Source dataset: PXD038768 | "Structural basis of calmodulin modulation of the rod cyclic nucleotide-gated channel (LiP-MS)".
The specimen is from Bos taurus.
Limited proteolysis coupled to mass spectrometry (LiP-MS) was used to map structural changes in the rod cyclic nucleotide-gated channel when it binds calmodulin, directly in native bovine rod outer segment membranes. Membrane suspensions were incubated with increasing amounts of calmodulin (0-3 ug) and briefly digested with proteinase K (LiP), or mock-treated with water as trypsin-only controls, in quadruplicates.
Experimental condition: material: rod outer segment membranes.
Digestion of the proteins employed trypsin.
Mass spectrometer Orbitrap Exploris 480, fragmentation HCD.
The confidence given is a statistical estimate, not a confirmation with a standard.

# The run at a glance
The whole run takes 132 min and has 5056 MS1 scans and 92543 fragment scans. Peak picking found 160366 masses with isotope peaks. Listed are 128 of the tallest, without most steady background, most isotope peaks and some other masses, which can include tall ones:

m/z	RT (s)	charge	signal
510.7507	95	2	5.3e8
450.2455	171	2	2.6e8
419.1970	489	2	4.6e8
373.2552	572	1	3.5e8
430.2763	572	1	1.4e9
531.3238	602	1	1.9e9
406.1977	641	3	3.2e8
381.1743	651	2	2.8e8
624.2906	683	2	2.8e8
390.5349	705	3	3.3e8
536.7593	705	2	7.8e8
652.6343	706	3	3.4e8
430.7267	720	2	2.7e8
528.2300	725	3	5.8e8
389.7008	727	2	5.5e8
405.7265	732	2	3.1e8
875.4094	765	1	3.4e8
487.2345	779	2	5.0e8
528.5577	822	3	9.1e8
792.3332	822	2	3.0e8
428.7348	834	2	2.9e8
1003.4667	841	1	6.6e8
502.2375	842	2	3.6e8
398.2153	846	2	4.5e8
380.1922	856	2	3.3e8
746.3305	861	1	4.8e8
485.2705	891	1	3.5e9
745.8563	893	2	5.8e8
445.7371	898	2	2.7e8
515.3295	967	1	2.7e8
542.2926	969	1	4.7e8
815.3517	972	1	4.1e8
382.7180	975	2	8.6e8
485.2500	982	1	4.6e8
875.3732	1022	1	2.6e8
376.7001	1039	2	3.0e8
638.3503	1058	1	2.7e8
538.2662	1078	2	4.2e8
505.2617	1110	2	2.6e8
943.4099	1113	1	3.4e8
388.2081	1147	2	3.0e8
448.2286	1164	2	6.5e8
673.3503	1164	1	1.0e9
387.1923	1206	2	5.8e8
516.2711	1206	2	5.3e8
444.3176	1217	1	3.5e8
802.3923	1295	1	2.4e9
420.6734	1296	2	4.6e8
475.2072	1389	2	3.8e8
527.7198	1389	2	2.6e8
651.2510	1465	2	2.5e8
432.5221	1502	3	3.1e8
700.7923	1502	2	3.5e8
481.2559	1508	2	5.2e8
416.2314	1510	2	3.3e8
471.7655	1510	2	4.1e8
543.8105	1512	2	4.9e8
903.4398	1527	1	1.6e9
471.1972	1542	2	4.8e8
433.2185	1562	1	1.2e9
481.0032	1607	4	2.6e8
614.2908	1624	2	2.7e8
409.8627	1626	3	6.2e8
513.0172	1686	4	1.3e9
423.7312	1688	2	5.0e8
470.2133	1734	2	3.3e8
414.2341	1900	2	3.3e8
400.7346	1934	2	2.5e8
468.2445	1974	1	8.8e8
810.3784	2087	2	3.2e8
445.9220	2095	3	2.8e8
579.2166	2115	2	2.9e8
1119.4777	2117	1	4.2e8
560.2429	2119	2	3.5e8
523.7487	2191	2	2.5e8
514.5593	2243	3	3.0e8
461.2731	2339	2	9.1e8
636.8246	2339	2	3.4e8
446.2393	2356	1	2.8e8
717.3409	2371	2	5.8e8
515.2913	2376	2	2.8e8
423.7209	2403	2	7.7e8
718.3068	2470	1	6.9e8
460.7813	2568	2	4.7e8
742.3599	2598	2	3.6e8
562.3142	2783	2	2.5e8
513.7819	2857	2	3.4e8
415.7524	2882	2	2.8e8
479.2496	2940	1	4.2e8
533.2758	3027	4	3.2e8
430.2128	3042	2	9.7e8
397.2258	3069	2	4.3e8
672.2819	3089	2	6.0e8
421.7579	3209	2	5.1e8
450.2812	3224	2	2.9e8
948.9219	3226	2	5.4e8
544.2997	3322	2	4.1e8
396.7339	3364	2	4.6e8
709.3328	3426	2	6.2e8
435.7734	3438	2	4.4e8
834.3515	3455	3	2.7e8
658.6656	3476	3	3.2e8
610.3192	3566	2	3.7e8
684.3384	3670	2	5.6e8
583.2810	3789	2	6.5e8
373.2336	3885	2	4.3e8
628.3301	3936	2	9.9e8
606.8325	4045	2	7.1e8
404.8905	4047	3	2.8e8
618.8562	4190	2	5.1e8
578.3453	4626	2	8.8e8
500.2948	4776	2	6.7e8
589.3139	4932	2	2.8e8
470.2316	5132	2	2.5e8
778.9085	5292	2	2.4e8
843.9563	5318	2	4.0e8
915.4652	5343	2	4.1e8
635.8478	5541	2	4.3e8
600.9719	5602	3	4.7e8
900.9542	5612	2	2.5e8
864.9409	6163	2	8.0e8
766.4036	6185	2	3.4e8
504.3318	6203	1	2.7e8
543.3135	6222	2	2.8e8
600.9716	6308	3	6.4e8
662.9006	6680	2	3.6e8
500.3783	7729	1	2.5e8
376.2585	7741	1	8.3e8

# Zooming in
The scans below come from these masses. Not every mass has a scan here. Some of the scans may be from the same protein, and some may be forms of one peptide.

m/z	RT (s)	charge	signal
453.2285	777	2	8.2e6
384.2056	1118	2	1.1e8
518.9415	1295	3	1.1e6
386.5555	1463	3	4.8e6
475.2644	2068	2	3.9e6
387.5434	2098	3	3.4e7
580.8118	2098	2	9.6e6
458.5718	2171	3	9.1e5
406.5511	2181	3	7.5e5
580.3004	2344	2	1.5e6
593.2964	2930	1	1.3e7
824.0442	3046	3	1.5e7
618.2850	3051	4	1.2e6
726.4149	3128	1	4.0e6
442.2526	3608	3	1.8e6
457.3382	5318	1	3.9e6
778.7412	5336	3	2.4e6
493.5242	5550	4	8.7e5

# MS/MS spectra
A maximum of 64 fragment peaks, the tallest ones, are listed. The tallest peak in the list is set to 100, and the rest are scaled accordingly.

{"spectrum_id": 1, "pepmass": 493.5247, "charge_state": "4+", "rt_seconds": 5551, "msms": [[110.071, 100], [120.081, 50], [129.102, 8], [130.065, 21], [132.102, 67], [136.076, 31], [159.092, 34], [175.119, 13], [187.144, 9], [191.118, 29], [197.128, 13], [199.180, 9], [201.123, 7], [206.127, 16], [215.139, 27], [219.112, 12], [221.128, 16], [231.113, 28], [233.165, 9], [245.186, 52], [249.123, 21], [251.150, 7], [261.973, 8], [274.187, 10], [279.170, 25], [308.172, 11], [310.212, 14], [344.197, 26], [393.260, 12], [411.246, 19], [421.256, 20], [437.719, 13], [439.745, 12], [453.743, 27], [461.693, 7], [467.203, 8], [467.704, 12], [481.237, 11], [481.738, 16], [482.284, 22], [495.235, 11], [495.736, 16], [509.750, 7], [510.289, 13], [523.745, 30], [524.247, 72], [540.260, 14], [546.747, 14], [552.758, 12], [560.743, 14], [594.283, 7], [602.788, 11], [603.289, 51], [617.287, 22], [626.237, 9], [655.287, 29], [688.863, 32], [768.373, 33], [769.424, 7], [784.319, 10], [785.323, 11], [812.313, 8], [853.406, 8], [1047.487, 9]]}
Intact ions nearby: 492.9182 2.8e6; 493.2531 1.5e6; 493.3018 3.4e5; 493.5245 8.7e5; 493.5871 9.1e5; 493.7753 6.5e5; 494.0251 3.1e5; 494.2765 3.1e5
Peptide matches:
1) LRLEQEHLLEDIAHVR (0.99)
Ions assigned:
| m/z | ion |
|---|---|
| 110.071 | Imm-H |
| 175.119 | y1 |
| 206.127 | y3²⁺ |
| 274.187 | y2 |
| 411.246 | y3 |
| 453.743 | b7²⁺ |
| 482.284 | y4 |
| 510.289 | b8²⁺ |
| 688.863 | b11²⁺ |
| 769.424 | b6 |

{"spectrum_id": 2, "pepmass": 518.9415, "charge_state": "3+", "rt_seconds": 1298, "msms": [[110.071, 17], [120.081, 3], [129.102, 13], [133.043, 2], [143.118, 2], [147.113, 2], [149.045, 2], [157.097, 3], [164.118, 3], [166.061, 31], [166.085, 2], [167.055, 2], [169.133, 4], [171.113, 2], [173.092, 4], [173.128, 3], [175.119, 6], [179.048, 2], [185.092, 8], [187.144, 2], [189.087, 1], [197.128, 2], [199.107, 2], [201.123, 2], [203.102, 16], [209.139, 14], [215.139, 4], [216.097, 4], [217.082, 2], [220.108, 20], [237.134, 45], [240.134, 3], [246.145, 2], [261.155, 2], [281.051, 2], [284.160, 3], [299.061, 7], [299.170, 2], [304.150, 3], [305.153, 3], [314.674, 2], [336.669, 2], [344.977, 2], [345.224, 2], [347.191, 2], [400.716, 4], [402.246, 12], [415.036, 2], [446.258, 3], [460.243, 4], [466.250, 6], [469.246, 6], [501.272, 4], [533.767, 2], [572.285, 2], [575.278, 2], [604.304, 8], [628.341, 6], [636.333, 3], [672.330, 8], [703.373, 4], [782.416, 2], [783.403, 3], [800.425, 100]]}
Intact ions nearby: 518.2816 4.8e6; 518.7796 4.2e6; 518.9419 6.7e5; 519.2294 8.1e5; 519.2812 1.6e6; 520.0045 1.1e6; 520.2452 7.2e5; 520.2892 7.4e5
Peptide matches:
1) SPVKEEEKPQEVR (0.90)
Ions assigned:
| m/z | ion |
|---|---|
| 157.097 | a2 |
| 175.119 | y1 |
| 185.092 | b2 |
| 284.160 | b3 |
| 314.674 | y5²⁺ |
| 572.285 | y9²⁺ |
| 628.341 | y5 |
| 636.333 | y10²⁺ |

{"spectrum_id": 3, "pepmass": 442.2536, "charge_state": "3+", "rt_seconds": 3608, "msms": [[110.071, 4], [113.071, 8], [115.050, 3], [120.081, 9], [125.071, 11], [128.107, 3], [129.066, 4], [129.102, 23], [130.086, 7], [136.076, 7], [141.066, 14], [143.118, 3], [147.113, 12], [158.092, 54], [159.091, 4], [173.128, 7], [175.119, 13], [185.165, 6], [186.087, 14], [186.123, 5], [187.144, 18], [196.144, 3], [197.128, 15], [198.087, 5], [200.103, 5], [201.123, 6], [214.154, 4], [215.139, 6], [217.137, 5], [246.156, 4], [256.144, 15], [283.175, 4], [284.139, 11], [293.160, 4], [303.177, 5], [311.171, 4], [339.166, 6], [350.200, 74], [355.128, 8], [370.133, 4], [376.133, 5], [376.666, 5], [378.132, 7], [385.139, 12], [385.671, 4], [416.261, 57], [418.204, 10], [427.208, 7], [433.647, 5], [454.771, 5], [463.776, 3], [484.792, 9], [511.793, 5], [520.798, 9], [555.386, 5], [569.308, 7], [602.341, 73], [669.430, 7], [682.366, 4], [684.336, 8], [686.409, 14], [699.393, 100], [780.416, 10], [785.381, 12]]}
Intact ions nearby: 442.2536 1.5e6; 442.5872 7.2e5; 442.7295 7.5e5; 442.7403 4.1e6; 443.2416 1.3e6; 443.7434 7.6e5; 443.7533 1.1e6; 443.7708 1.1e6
Peptide matches:
1) QIDPGKPESILK (0.60)
Ions assigned:
| m/z | ion |
|---|---|
| 129.102 | y1-H2O |
| 130.086 | y1-NH3 |
| 147.113 | y1 |
| 187.144 | y3²⁺ |
| 214.154 | a2 |
| 311.171 | b6-H2O²⁺ |
| 339.166 | b3-H2O |
| 484.792 | y9²⁺ |
| 686.409 | y6 |

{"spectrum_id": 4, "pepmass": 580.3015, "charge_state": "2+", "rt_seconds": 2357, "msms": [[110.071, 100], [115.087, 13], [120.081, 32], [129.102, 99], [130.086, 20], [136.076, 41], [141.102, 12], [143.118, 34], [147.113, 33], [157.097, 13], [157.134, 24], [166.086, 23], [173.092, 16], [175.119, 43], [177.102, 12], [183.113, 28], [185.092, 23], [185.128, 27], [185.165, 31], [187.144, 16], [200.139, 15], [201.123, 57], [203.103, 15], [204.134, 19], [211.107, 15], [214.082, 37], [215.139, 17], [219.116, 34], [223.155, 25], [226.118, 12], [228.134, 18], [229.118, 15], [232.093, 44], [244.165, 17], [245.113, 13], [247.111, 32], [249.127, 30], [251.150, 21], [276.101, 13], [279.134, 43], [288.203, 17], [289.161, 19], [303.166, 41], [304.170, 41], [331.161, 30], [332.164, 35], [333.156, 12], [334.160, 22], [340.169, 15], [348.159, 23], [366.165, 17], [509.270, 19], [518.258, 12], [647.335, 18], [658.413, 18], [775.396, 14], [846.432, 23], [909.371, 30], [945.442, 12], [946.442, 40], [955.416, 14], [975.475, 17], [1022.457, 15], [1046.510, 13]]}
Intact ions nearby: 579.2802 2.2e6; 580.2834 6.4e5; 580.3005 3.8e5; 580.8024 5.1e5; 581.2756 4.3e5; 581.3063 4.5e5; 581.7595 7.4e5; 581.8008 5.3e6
Peptide matches:
1) LAEAQTEELR (0.90)
Ions assigned:
| m/z | ion |
|---|---|
| 157.134 | a2 |
| 175.119 | y1 |
| 185.128 | b2 |
| 288.203 | y2 |
| 647.335 | y5 |
| 775.396 | y6 |
| 846.432 | y7 |
| 975.475 | y8 |
| 1046.510 | y9 |

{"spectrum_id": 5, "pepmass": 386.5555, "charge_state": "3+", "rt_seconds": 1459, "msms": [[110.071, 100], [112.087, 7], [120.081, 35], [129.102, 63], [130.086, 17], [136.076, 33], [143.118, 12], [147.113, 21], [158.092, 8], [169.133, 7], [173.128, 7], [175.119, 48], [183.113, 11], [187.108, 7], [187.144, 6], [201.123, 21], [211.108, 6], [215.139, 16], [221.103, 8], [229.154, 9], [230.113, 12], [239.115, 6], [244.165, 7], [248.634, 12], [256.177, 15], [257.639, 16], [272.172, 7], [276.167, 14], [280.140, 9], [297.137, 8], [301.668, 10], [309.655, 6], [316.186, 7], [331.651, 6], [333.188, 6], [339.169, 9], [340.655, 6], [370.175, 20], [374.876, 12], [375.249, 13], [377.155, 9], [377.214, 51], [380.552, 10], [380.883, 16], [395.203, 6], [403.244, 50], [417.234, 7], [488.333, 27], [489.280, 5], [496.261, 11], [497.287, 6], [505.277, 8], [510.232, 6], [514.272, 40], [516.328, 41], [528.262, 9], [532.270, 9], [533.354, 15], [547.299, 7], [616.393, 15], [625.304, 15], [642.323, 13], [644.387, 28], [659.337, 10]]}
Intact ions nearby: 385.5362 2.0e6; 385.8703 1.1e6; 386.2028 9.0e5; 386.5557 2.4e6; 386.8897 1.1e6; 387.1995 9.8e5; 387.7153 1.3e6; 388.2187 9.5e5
Peptide matches:
1) RVFLQHTTR (0.99)
Ions assigned:
| m/z | ion |
|---|---|
| 110.071 | Imm-H |
| 112.087 | Imm-R-NH3 |
| 120.081 | b2-NH3²⁺ |
| 158.092 | y1-NH3 |
| 175.119 | y1 |
| 221.103 | int(HT-H2O) |
| 239.115 | int(HT) |
| 248.634 | y4-H2O²⁺ |
| 256.177 | b2 |
| 257.639 | y4²⁺ |
| 276.167 | y2 |
| 375.249 | a3 |
| 377.214 | y3 |
| 380.552 | precursor-H2O³⁺ |
| 380.883 | precursor-NH3³⁺ |
| 403.244 | b3 |
| 488.333 | a4 |
| 496.261 | y4-H2O |
| 514.272 | y4 |
| 516.328 | b4 |
| 616.393 | a5 |
| 625.304 | y5-NH3 |
| 644.387 | b5 |

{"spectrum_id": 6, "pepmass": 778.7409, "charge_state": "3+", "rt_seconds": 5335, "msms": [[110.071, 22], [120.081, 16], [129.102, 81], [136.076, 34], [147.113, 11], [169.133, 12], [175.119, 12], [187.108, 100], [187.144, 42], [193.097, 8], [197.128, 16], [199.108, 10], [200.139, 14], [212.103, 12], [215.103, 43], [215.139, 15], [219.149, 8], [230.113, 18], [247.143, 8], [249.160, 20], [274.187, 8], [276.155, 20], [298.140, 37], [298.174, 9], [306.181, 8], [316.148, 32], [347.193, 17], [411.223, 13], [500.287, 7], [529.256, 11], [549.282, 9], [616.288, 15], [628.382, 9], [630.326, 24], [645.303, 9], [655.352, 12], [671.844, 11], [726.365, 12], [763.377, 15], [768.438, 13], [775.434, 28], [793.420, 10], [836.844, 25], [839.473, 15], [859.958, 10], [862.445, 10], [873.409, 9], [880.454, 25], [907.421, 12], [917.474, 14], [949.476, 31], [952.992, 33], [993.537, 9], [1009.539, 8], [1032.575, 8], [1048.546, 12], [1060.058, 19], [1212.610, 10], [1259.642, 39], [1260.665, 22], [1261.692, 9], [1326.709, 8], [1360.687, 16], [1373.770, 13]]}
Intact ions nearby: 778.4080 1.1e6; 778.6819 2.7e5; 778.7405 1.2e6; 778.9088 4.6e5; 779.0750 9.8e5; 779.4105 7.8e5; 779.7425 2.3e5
Peptide matches:
1) RLEQQLAQTDGTLSTLEFQR (0.90)
2) DVTIADC[Carbamidomethyl]GKIEVEKPFAIAKE picked at isotope +1 (0.05)
Ions assigned, assuming the first:
| m/z | ion |
|---|---|
| 120.081 | Imm-F |
| 175.119 | y1 |
| 655.352 | b5 |
| 768.438 | b6 |
| 793.420 | y6 |
| 839.473 | b7 |
| 862.445 | y7-H2O |
| 880.454 | y7 |
| 993.537 | y8 |
Likely interfering peptide: VPTPNVSVVDLTC[Carbamidomethyl]R (2+, m/z 778.91): b2 197.128, b3 298.174, y4 549.282, y6 763.377, y8 949.476, y9 1048.546, y11 1259.642, y12 1360.687

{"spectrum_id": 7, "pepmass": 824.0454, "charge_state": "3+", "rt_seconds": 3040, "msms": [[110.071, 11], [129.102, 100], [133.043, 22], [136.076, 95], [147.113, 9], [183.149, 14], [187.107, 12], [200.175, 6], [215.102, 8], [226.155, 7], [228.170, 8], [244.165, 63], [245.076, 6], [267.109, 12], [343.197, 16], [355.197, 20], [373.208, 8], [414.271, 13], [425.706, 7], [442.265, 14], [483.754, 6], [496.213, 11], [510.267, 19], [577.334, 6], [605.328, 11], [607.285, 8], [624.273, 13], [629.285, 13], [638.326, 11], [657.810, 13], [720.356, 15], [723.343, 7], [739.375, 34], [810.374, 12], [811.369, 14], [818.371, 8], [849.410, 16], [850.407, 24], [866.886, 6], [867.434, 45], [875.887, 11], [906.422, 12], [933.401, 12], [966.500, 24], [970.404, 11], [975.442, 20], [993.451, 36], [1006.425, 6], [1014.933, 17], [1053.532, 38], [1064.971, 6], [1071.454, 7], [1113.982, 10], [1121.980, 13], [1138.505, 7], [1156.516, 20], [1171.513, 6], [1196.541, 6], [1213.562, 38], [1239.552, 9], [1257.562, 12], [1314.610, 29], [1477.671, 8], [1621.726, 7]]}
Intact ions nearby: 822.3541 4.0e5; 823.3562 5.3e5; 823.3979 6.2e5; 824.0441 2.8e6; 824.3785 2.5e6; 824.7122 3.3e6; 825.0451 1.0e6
Peptide matches:
1) KVDVYDEGSYTC[Carbamidomethyl]SVQTQHEPK (0.99)
Ions assigned:
| m/z | ion |
|---|---|
| 110.071 | Imm-H |
| 129.102 | y1-H2O |
| 133.043 | Imm-C(cam) |
| 136.076 | Imm-Y |
| 147.113 | y1 |
| 187.107 | y3²⁺ |
| 200.175 | a2 |
| 215.102 | int(VD) |
| 226.155 | y2-H2O |
| 228.170 | b2 |
| 244.165 | y2 |
| 245.076 | int(DE) |
| 267.109 | int(HE) |
| 343.197 | b3 |
| 355.197 | y3-H2O |
| 373.208 | y3 |
| 414.271 | a4 |
| 425.706 | y7-NH3²⁺ |
| 442.265 | b4 |
| 483.754 | y8²⁺ |
| 496.213 | int(TQHE) |
| 510.267 | y4 |
| 577.334 | a5 |
| 605.328 | b5 |
| 607.285 | y10²⁺ |
| 629.285 | b11²⁺ |
| 638.326 | y5 |
| 657.810 | y11²⁺ |
| 720.356 | b6 |
| 739.375 | y6 |
| 811.369 | y14²⁺ |
| 818.371 | precursor-NH3³⁺ |
| 850.407 | y7-NH3 |
| 866.886 | y15-H2O²⁺ |
| 867.434 | y7 |
| 875.887 | y15²⁺ |
| 906.422 | b8 |
| 933.401 | y16²⁺ |
| 966.500 | y8 |
| 975.442 | b9-H2O |
| 993.451 | b9 |
| 1006.425 | y17-NH3²⁺ |
| 1014.933 | y17²⁺ |
| 1053.532 | y9 |
| 1113.982 | b19²⁺ |
| 1121.980 | y19²⁺ |
| 1138.505 | b10-H2O |
| 1156.516 | b10 |
| 1171.513 | y20²⁺ |
| 1196.541 | y10-NH3 |
| 1213.562 | y10 |
| 1239.552 | b11-H2O |
| 1257.562 | b11 |
| 1314.610 | y11 |
| 1477.671 | y12 |
| 1621.726 | y14 |

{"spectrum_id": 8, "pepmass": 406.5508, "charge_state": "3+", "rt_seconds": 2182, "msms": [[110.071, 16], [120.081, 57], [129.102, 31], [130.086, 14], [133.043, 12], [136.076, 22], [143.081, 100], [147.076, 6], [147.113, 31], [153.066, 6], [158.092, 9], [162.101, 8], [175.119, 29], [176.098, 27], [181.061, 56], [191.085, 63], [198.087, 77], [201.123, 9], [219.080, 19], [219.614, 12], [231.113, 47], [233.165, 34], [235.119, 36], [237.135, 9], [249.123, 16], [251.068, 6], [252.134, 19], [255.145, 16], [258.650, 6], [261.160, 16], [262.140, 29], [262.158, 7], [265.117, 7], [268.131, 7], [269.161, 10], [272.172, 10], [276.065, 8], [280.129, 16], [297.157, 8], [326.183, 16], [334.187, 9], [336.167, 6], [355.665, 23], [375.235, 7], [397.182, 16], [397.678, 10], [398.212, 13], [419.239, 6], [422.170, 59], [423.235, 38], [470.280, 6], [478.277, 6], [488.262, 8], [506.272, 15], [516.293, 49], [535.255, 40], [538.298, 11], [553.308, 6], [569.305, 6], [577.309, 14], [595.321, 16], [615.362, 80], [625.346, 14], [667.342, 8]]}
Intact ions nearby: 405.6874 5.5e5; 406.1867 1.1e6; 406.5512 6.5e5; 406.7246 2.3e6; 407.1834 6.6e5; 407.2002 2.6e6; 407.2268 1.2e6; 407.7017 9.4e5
Peptide matches:
1) RH[Carbamidomethyl]SLEYSLR (0.35)
Ions assigned:
| m/z | ion |
|---|---|
| 110.071 | Imm-H |
| 136.076 | Imm-Y |
| 158.092 | y1-NH3 |
| 175.119 | y1 |
| 176.098 | b2²⁺ |
| 219.614 | b3²⁺ |
| 375.235 | y3 |
| 538.298 | y4 |
| 667.342 | y5 |

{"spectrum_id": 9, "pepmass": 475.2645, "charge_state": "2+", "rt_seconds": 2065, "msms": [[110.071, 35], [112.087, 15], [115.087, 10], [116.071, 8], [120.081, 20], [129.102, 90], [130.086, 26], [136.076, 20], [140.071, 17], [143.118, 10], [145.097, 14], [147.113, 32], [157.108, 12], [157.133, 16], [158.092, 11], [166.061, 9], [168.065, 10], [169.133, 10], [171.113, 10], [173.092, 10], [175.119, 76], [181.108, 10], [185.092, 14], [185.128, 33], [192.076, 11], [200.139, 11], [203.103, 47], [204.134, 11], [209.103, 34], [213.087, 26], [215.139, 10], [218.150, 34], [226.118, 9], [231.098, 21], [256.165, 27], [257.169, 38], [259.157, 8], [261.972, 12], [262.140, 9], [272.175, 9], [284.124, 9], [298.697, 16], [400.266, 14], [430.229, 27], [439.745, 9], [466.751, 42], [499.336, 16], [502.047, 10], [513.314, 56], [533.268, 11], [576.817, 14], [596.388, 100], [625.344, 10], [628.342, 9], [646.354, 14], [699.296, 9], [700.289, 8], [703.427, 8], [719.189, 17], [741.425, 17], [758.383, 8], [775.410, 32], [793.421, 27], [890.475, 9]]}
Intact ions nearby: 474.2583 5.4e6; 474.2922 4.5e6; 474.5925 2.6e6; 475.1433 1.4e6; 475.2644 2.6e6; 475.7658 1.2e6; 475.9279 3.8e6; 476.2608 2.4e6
Peptide matches:
1) RFIVGSDR (0.98)
Ions assigned:
| m/z | ion |
|---|---|
| 112.087 | Imm-R-NH3 |
| 120.081 | Imm-F |
| 157.108 | y1-H2O |
| 158.092 | y1-NH3 |
| 175.119 | y1 |
| 466.751 | precursor-NH3²⁺ |
| 533.268 | y5 |
| 628.342 | y6-H2O |
| 646.354 | y6 |
| 758.383 | b7-NH3 |
| 775.410 | b7 |
| 793.421 | y7 |

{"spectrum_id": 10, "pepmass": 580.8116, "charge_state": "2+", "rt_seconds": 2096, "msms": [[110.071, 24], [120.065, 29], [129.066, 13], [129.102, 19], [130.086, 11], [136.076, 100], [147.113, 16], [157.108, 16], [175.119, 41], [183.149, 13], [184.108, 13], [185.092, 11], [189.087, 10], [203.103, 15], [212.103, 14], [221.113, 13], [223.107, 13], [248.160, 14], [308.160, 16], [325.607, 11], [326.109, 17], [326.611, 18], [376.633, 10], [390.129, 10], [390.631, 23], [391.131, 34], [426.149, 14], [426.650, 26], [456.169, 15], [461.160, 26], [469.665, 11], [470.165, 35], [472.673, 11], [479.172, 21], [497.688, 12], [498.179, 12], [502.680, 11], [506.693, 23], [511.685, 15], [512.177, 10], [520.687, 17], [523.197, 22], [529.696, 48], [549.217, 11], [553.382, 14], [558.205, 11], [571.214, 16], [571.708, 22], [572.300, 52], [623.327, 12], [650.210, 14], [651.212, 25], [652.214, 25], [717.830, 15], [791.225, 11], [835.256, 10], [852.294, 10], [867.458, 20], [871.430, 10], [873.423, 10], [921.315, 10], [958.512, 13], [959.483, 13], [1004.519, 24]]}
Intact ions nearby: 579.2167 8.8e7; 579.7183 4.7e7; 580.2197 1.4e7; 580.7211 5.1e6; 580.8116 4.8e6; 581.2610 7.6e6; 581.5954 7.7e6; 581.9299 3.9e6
Peptide matches:
1) RHSLEYSLR (0.98)
Ions assigned:
| m/z | ion |
|---|---|
| 110.071 | Imm-H |
| 136.076 | Imm-Y |
| 157.108 | y1-H2O |
| 175.119 | y1 |
| 572.300 | precursor-NH3²⁺ |
| 623.327 | b5 |
| 867.458 | y7 |
| 873.423 | b7 |
| 1004.519 | y8 |

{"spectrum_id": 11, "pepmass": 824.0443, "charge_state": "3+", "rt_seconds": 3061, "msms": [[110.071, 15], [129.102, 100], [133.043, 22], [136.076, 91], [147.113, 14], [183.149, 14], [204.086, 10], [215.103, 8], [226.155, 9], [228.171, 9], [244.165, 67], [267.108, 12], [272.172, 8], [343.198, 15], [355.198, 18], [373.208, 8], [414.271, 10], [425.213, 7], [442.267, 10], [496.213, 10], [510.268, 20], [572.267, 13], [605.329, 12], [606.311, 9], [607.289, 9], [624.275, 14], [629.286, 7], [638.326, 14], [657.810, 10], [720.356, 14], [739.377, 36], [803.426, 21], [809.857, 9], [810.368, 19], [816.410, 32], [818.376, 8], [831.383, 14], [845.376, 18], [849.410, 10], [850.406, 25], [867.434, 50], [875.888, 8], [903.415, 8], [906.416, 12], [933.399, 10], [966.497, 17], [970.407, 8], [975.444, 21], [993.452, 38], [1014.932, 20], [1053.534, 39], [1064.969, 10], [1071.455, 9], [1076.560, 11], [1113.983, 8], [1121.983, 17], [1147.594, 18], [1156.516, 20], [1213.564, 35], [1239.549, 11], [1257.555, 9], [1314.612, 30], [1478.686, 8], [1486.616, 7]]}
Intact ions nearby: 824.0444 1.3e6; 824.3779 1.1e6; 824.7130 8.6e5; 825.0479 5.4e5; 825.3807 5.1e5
Same precursor as scan 7 and at about the same time. The peaks in common include that scan's y10, y10²⁺, y11, y11²⁺, y15²⁺, y16²⁺, y17²⁺ and y19²⁺.
Peptide matches:
1) KVDVYDEGSYTC[Carbamidomethyl]SVQTQHEPK (0.99)
Ions assigned:
| m/z | ion |
|---|---|
| 110.071 | Imm-H |
| 129.102 | y1-H2O |
| 133.043 | Imm-C(cam) |
| 136.076 | Imm-Y |
| 147.113 | y1 |
| 215.103 | int(VD) |
| 226.155 | y2-H2O |
| 228.171 | b2 |
| 244.165 | y2 |
| 267.108 | int(HE) |
| 343.198 | b3 |
| 355.198 | y3-H2O |
| 373.208 | y3 |
| 414.271 | a4 |
| 425.213 | y7-H2O²⁺ |
| 442.267 | b4 |
| 496.213 | int(TQHE) |
| 510.268 | y4 |
| 605.329 | b5 |
| 607.289 | y10²⁺ |
| 629.286 | b11²⁺ |
| 638.326 | y5 |
| 657.810 | y11²⁺ |
| 720.356 | b6 |
| 739.377 | y6 |
| 818.376 | precursor-NH3³⁺ |
| 831.383 | b7-H2O |
| 850.406 | y7-NH3 |
| 867.434 | y7 |
| 875.888 | y15²⁺ |
| 906.416 | b8 |
| 933.399 | y16²⁺ |
| 966.497 | y8 |
| 975.444 | b9-H2O |
| 993.452 | b9 |
| 1014.932 | y17²⁺ |
| 1053.534 | y9 |
| 1113.983 | b19²⁺ |
| 1121.983 | y19²⁺ |
| 1156.516 | b10 |
| 1213.564 | y10 |
| 1239.549 | b11-H2O |
| 1257.555 | b11 |
| 1314.612 | y11 |
| 1486.616 | b13-H2O |

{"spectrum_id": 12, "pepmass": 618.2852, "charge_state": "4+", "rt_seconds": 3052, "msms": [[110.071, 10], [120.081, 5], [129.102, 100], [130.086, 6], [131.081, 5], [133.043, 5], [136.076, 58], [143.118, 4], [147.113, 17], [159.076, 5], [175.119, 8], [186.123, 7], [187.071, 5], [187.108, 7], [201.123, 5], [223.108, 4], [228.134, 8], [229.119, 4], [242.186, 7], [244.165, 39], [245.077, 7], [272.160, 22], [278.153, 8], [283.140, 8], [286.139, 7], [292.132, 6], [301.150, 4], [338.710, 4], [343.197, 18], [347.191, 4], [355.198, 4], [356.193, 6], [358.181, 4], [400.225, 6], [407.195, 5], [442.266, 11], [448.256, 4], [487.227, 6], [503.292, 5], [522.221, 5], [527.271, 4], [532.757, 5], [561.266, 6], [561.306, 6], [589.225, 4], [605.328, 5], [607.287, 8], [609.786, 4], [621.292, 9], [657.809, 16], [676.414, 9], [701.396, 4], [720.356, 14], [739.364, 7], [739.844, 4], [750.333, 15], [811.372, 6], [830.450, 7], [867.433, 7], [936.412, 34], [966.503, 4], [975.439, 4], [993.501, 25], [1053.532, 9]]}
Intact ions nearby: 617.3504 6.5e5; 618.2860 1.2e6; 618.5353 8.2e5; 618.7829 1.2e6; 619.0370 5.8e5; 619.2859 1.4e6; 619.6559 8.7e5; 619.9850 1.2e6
The same neutral mass as scan 11, in a different charge state and at about the same time. Recurring here: that scan's b6, y1, y2, y7, y8, y9, y10²⁺ and y11²⁺.
Peptide matches:
1) KVDVYDEGSYTC[Carbamidomethyl]SVQTQHEPK (0.99)
Ions assigned:
| m/z | ion |
|---|---|
| 110.071 | Imm-H |
| 129.102 | y1-H2O |
| 130.086 | y1-NH3 |
| 133.043 | Imm-C(cam) |
| 136.076 | Imm-Y |
| 147.113 | y1 |
| 187.108 | y3²⁺ |
| 244.165 | y2 |
| 343.197 | b3 |
| 355.198 | y3-H2O |
| 442.266 | b4 |
| 527.271 | y9²⁺ |
| 605.328 | b5 |
| 607.287 | y10²⁺ |
| 657.809 | y11²⁺ |
| 720.356 | b6 |
| 811.372 | y14²⁺ |
| 867.433 | y7 |
| 966.503 | y8 |
| 975.439 | b9-H2O |
| 1053.532 | y9 |

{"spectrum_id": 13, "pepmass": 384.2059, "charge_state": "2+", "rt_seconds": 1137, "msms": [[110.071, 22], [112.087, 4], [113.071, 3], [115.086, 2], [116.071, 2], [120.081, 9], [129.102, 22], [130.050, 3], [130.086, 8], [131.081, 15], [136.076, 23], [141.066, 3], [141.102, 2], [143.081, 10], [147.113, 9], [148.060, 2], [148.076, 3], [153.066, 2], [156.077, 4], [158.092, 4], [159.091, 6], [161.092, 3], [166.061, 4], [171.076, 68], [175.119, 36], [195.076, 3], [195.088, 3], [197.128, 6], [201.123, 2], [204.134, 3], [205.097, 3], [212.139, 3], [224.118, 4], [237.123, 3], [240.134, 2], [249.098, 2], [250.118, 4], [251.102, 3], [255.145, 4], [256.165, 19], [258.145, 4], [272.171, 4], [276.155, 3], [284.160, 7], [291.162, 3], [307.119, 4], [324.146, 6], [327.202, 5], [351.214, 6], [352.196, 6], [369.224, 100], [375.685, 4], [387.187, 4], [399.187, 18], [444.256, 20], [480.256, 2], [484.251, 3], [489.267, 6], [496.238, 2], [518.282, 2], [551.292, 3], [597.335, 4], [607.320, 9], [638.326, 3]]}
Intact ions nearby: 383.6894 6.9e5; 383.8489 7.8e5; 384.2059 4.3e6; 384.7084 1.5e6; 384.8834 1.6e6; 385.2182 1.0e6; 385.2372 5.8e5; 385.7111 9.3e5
Peptide matches:
1) PATEPPR (0.50)
Ions assigned:
| m/z | ion |
|---|---|
| 112.087 | Imm-R-NH3 |
| 141.102 | a2 |
| 158.092 | y1-NH3 |
| 175.119 | y1 |
| 255.145 | y2-NH3 |
| 272.171 | y2 |
| 351.214 | y3-H2O |
| 352.196 | y3-NH3 |
| 369.224 | y3 |
| 399.187 | b4 |
| 480.256 | y4-H2O |
| 496.238 | b5 |

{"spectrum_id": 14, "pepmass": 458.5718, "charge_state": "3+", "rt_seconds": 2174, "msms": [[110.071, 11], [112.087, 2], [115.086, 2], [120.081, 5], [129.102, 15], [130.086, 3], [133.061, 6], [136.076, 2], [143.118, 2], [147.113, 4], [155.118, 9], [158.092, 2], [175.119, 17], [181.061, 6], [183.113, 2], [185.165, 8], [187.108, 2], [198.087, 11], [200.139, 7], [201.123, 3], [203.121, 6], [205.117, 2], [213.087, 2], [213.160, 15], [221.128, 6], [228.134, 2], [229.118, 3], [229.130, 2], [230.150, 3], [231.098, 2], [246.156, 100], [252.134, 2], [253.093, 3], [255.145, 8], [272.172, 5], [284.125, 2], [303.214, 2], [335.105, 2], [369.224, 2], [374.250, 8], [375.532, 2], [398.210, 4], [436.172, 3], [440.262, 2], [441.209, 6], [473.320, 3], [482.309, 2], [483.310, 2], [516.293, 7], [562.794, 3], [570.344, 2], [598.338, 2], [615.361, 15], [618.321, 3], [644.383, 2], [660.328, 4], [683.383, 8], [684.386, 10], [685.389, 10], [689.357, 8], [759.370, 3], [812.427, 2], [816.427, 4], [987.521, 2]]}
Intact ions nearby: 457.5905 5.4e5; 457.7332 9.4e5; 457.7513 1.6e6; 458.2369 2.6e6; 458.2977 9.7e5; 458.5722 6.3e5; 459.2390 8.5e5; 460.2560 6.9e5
Peptide matches:
1) TFHDLDGNVAKR picked at isotope +1 (0.95)
Ions assigned:
| m/z | ion |
|---|---|
| 110.071 | Imm-H |
| 112.087 | Imm-R-NH3 |
| 120.081 | Imm-F |
| 158.092 | y1-NH3 |
| 175.119 | y1 |
| 221.128 | a2 |
| 303.214 | y2 |
| 374.250 | y3 |
| 375.532 | y10³⁺ |
| 473.320 | y4 |
| 562.794 | y10²⁺ |
| 644.383 | y6 |
| 987.521 | y9 |

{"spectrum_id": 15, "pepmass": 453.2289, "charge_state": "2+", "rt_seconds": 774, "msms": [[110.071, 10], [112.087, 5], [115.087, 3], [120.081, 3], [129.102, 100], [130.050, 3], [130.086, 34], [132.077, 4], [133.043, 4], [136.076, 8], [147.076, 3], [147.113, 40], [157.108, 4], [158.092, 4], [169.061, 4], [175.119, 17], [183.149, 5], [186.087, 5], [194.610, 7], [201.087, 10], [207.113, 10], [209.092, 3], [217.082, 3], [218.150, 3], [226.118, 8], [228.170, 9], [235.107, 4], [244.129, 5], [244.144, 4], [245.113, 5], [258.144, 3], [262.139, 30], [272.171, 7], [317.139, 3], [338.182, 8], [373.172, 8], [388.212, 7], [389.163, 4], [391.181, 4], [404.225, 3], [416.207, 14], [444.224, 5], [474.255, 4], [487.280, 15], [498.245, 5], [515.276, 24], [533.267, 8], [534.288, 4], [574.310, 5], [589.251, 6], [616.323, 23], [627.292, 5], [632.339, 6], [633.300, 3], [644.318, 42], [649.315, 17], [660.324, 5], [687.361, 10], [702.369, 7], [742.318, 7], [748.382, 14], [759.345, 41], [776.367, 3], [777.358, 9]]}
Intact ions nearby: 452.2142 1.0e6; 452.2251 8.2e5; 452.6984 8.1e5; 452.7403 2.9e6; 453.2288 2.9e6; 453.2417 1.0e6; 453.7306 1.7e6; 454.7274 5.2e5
Peptide matches:
1) RC[Carbamidomethyl]VVEDK (0.98)
Ions assigned:
| m/z | ion |
|---|---|
| 112.087 | Imm-R-NH3 |
| 129.102 | y1-H2O |
| 130.086 | y1-NH3 |
| 133.043 | Imm-C(cam) |
| 147.113 | y1 |
| 244.129 | y2-H2O |
| 245.113 | y2-NH3 |
| 258.144 | b4²⁺ |
| 262.139 | y2 |
| 317.139 | b2 |
| 373.172 | y3-H2O |
| 388.212 | a3 |
| 391.181 | y3 |
| 416.207 | b3 |
| 444.224 | precursor-H2O²⁺ |
| 487.280 | a4 |
| 498.245 | b4-NH3 |
| 515.276 | b4 |
| 616.323 | a5 |
| 627.292 | b5-NH3 |
| 644.318 | b5 |
| 742.318 | b6-NH3 |
| 759.345 | b6 |

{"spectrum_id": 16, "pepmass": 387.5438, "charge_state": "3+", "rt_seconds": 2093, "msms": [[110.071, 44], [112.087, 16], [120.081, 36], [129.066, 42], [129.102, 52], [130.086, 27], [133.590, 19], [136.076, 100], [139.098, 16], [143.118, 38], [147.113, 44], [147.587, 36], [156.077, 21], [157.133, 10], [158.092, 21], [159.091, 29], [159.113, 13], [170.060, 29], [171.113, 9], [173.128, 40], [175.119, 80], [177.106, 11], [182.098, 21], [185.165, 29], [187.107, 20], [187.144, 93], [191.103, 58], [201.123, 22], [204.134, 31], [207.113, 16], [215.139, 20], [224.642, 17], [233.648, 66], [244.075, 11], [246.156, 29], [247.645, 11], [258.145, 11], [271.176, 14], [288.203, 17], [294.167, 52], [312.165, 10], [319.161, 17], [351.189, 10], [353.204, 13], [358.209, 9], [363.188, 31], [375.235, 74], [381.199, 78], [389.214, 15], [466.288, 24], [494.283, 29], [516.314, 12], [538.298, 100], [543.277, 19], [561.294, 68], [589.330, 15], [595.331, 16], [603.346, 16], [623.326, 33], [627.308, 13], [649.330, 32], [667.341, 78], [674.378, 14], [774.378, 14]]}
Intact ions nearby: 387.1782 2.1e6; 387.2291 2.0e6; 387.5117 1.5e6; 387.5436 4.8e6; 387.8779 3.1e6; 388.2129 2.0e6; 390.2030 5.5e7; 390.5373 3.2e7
Peptide matches:
1) RHSLEYSLR (0.99)
Ions assigned:
| m/z | ion |
|---|---|
| 110.071 | Imm-H |
| 112.087 | Imm-R-NH3 |
| 136.076 | Imm-Y |
| 147.587 | b2²⁺ |
| 158.092 | y1-NH3 |
| 173.128 | int(SL-CO) |
| 175.119 | y1 |
| 182.098 | b3-H2O²⁺ |
| 191.103 | b3²⁺ |
| 201.123 | int(SL) |
| 247.645 | b4²⁺ |
| 271.176 | y2-NH3 |
| 288.203 | y2 |
| 294.167 | b2 |
| 312.165 | b5²⁺ |
| 353.204 | a3 |
| 358.209 | y3-NH3 |
| 363.188 | b3-H2O |
| 375.235 | y3 |
| 381.199 | b3 |
| 466.288 | a4 |
| 494.283 | b4 |
| 538.298 | y4 |
| 595.331 | a5 |
| 623.326 | b5 |
| 649.330 | y5-H2O |
| 667.341 | y5 |

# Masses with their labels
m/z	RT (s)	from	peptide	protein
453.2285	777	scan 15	RC[Carbamidomethyl]VVEDK	LSAMP
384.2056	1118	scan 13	PATEPPR (uncertain)	-
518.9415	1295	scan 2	SPVKEEEKPQEVR	NEFH
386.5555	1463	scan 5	RVFLQHTTR	ERMP1
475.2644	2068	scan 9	RFIVGSDR	MESD
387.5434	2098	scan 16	RHSLEYSLR	LSAMP
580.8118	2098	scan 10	RHSLEYSLR	LSAMP
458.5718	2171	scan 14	TFHDLDGNVAKR picked at isotope +1	ERMP1
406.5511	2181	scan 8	RH[Carbamidomethyl]SLEYSLR (only a guess)	LSAMP, if the peptide is right
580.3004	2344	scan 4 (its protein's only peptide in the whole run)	LAEAQTEELR	DIABLO (rests on one peptide)
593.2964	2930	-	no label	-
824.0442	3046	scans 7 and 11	KVDVYDEGSYTC[Carbamidomethyl]SVQTQHEPK	LSAMP
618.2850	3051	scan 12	KVDVYDEGSYTC[Carbamidomethyl]SVQTQHEPK	LSAMP
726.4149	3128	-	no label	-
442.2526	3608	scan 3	QIDPGKPESILK (uncertain)	MESD, if the peptide is right
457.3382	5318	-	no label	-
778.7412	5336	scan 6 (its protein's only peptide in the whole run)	RLEQQLAQTDGTLSTLEFQR	CHMP4A (rests on one peptide)
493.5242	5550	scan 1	LRLEQEHLLEDIAHVR	NEFH

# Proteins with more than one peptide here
- Scans 1 and 2: 2 peptides of Neurofilament heavy polypeptide (NEFH, A0AAA9TL86). These scans cover residues 162-177 and 870-882 of its 1069 residues.
- Scans 5 and 14: 2 peptides of Endoplasmic reticulum metallopeptidase 1 (ERMP1, F1MI95). These scans cover residues 689-709 of its 908 residues.
- Scans 7, 10, 11, 12, 15 and 16: 3 peptides of Limbic system associated membrane protein (LSAMP, A0A3Q1MYV4). These scans cover residues 52-58, 89-97 and 100-120 of its 361 residues. Scan 8 may belong here too.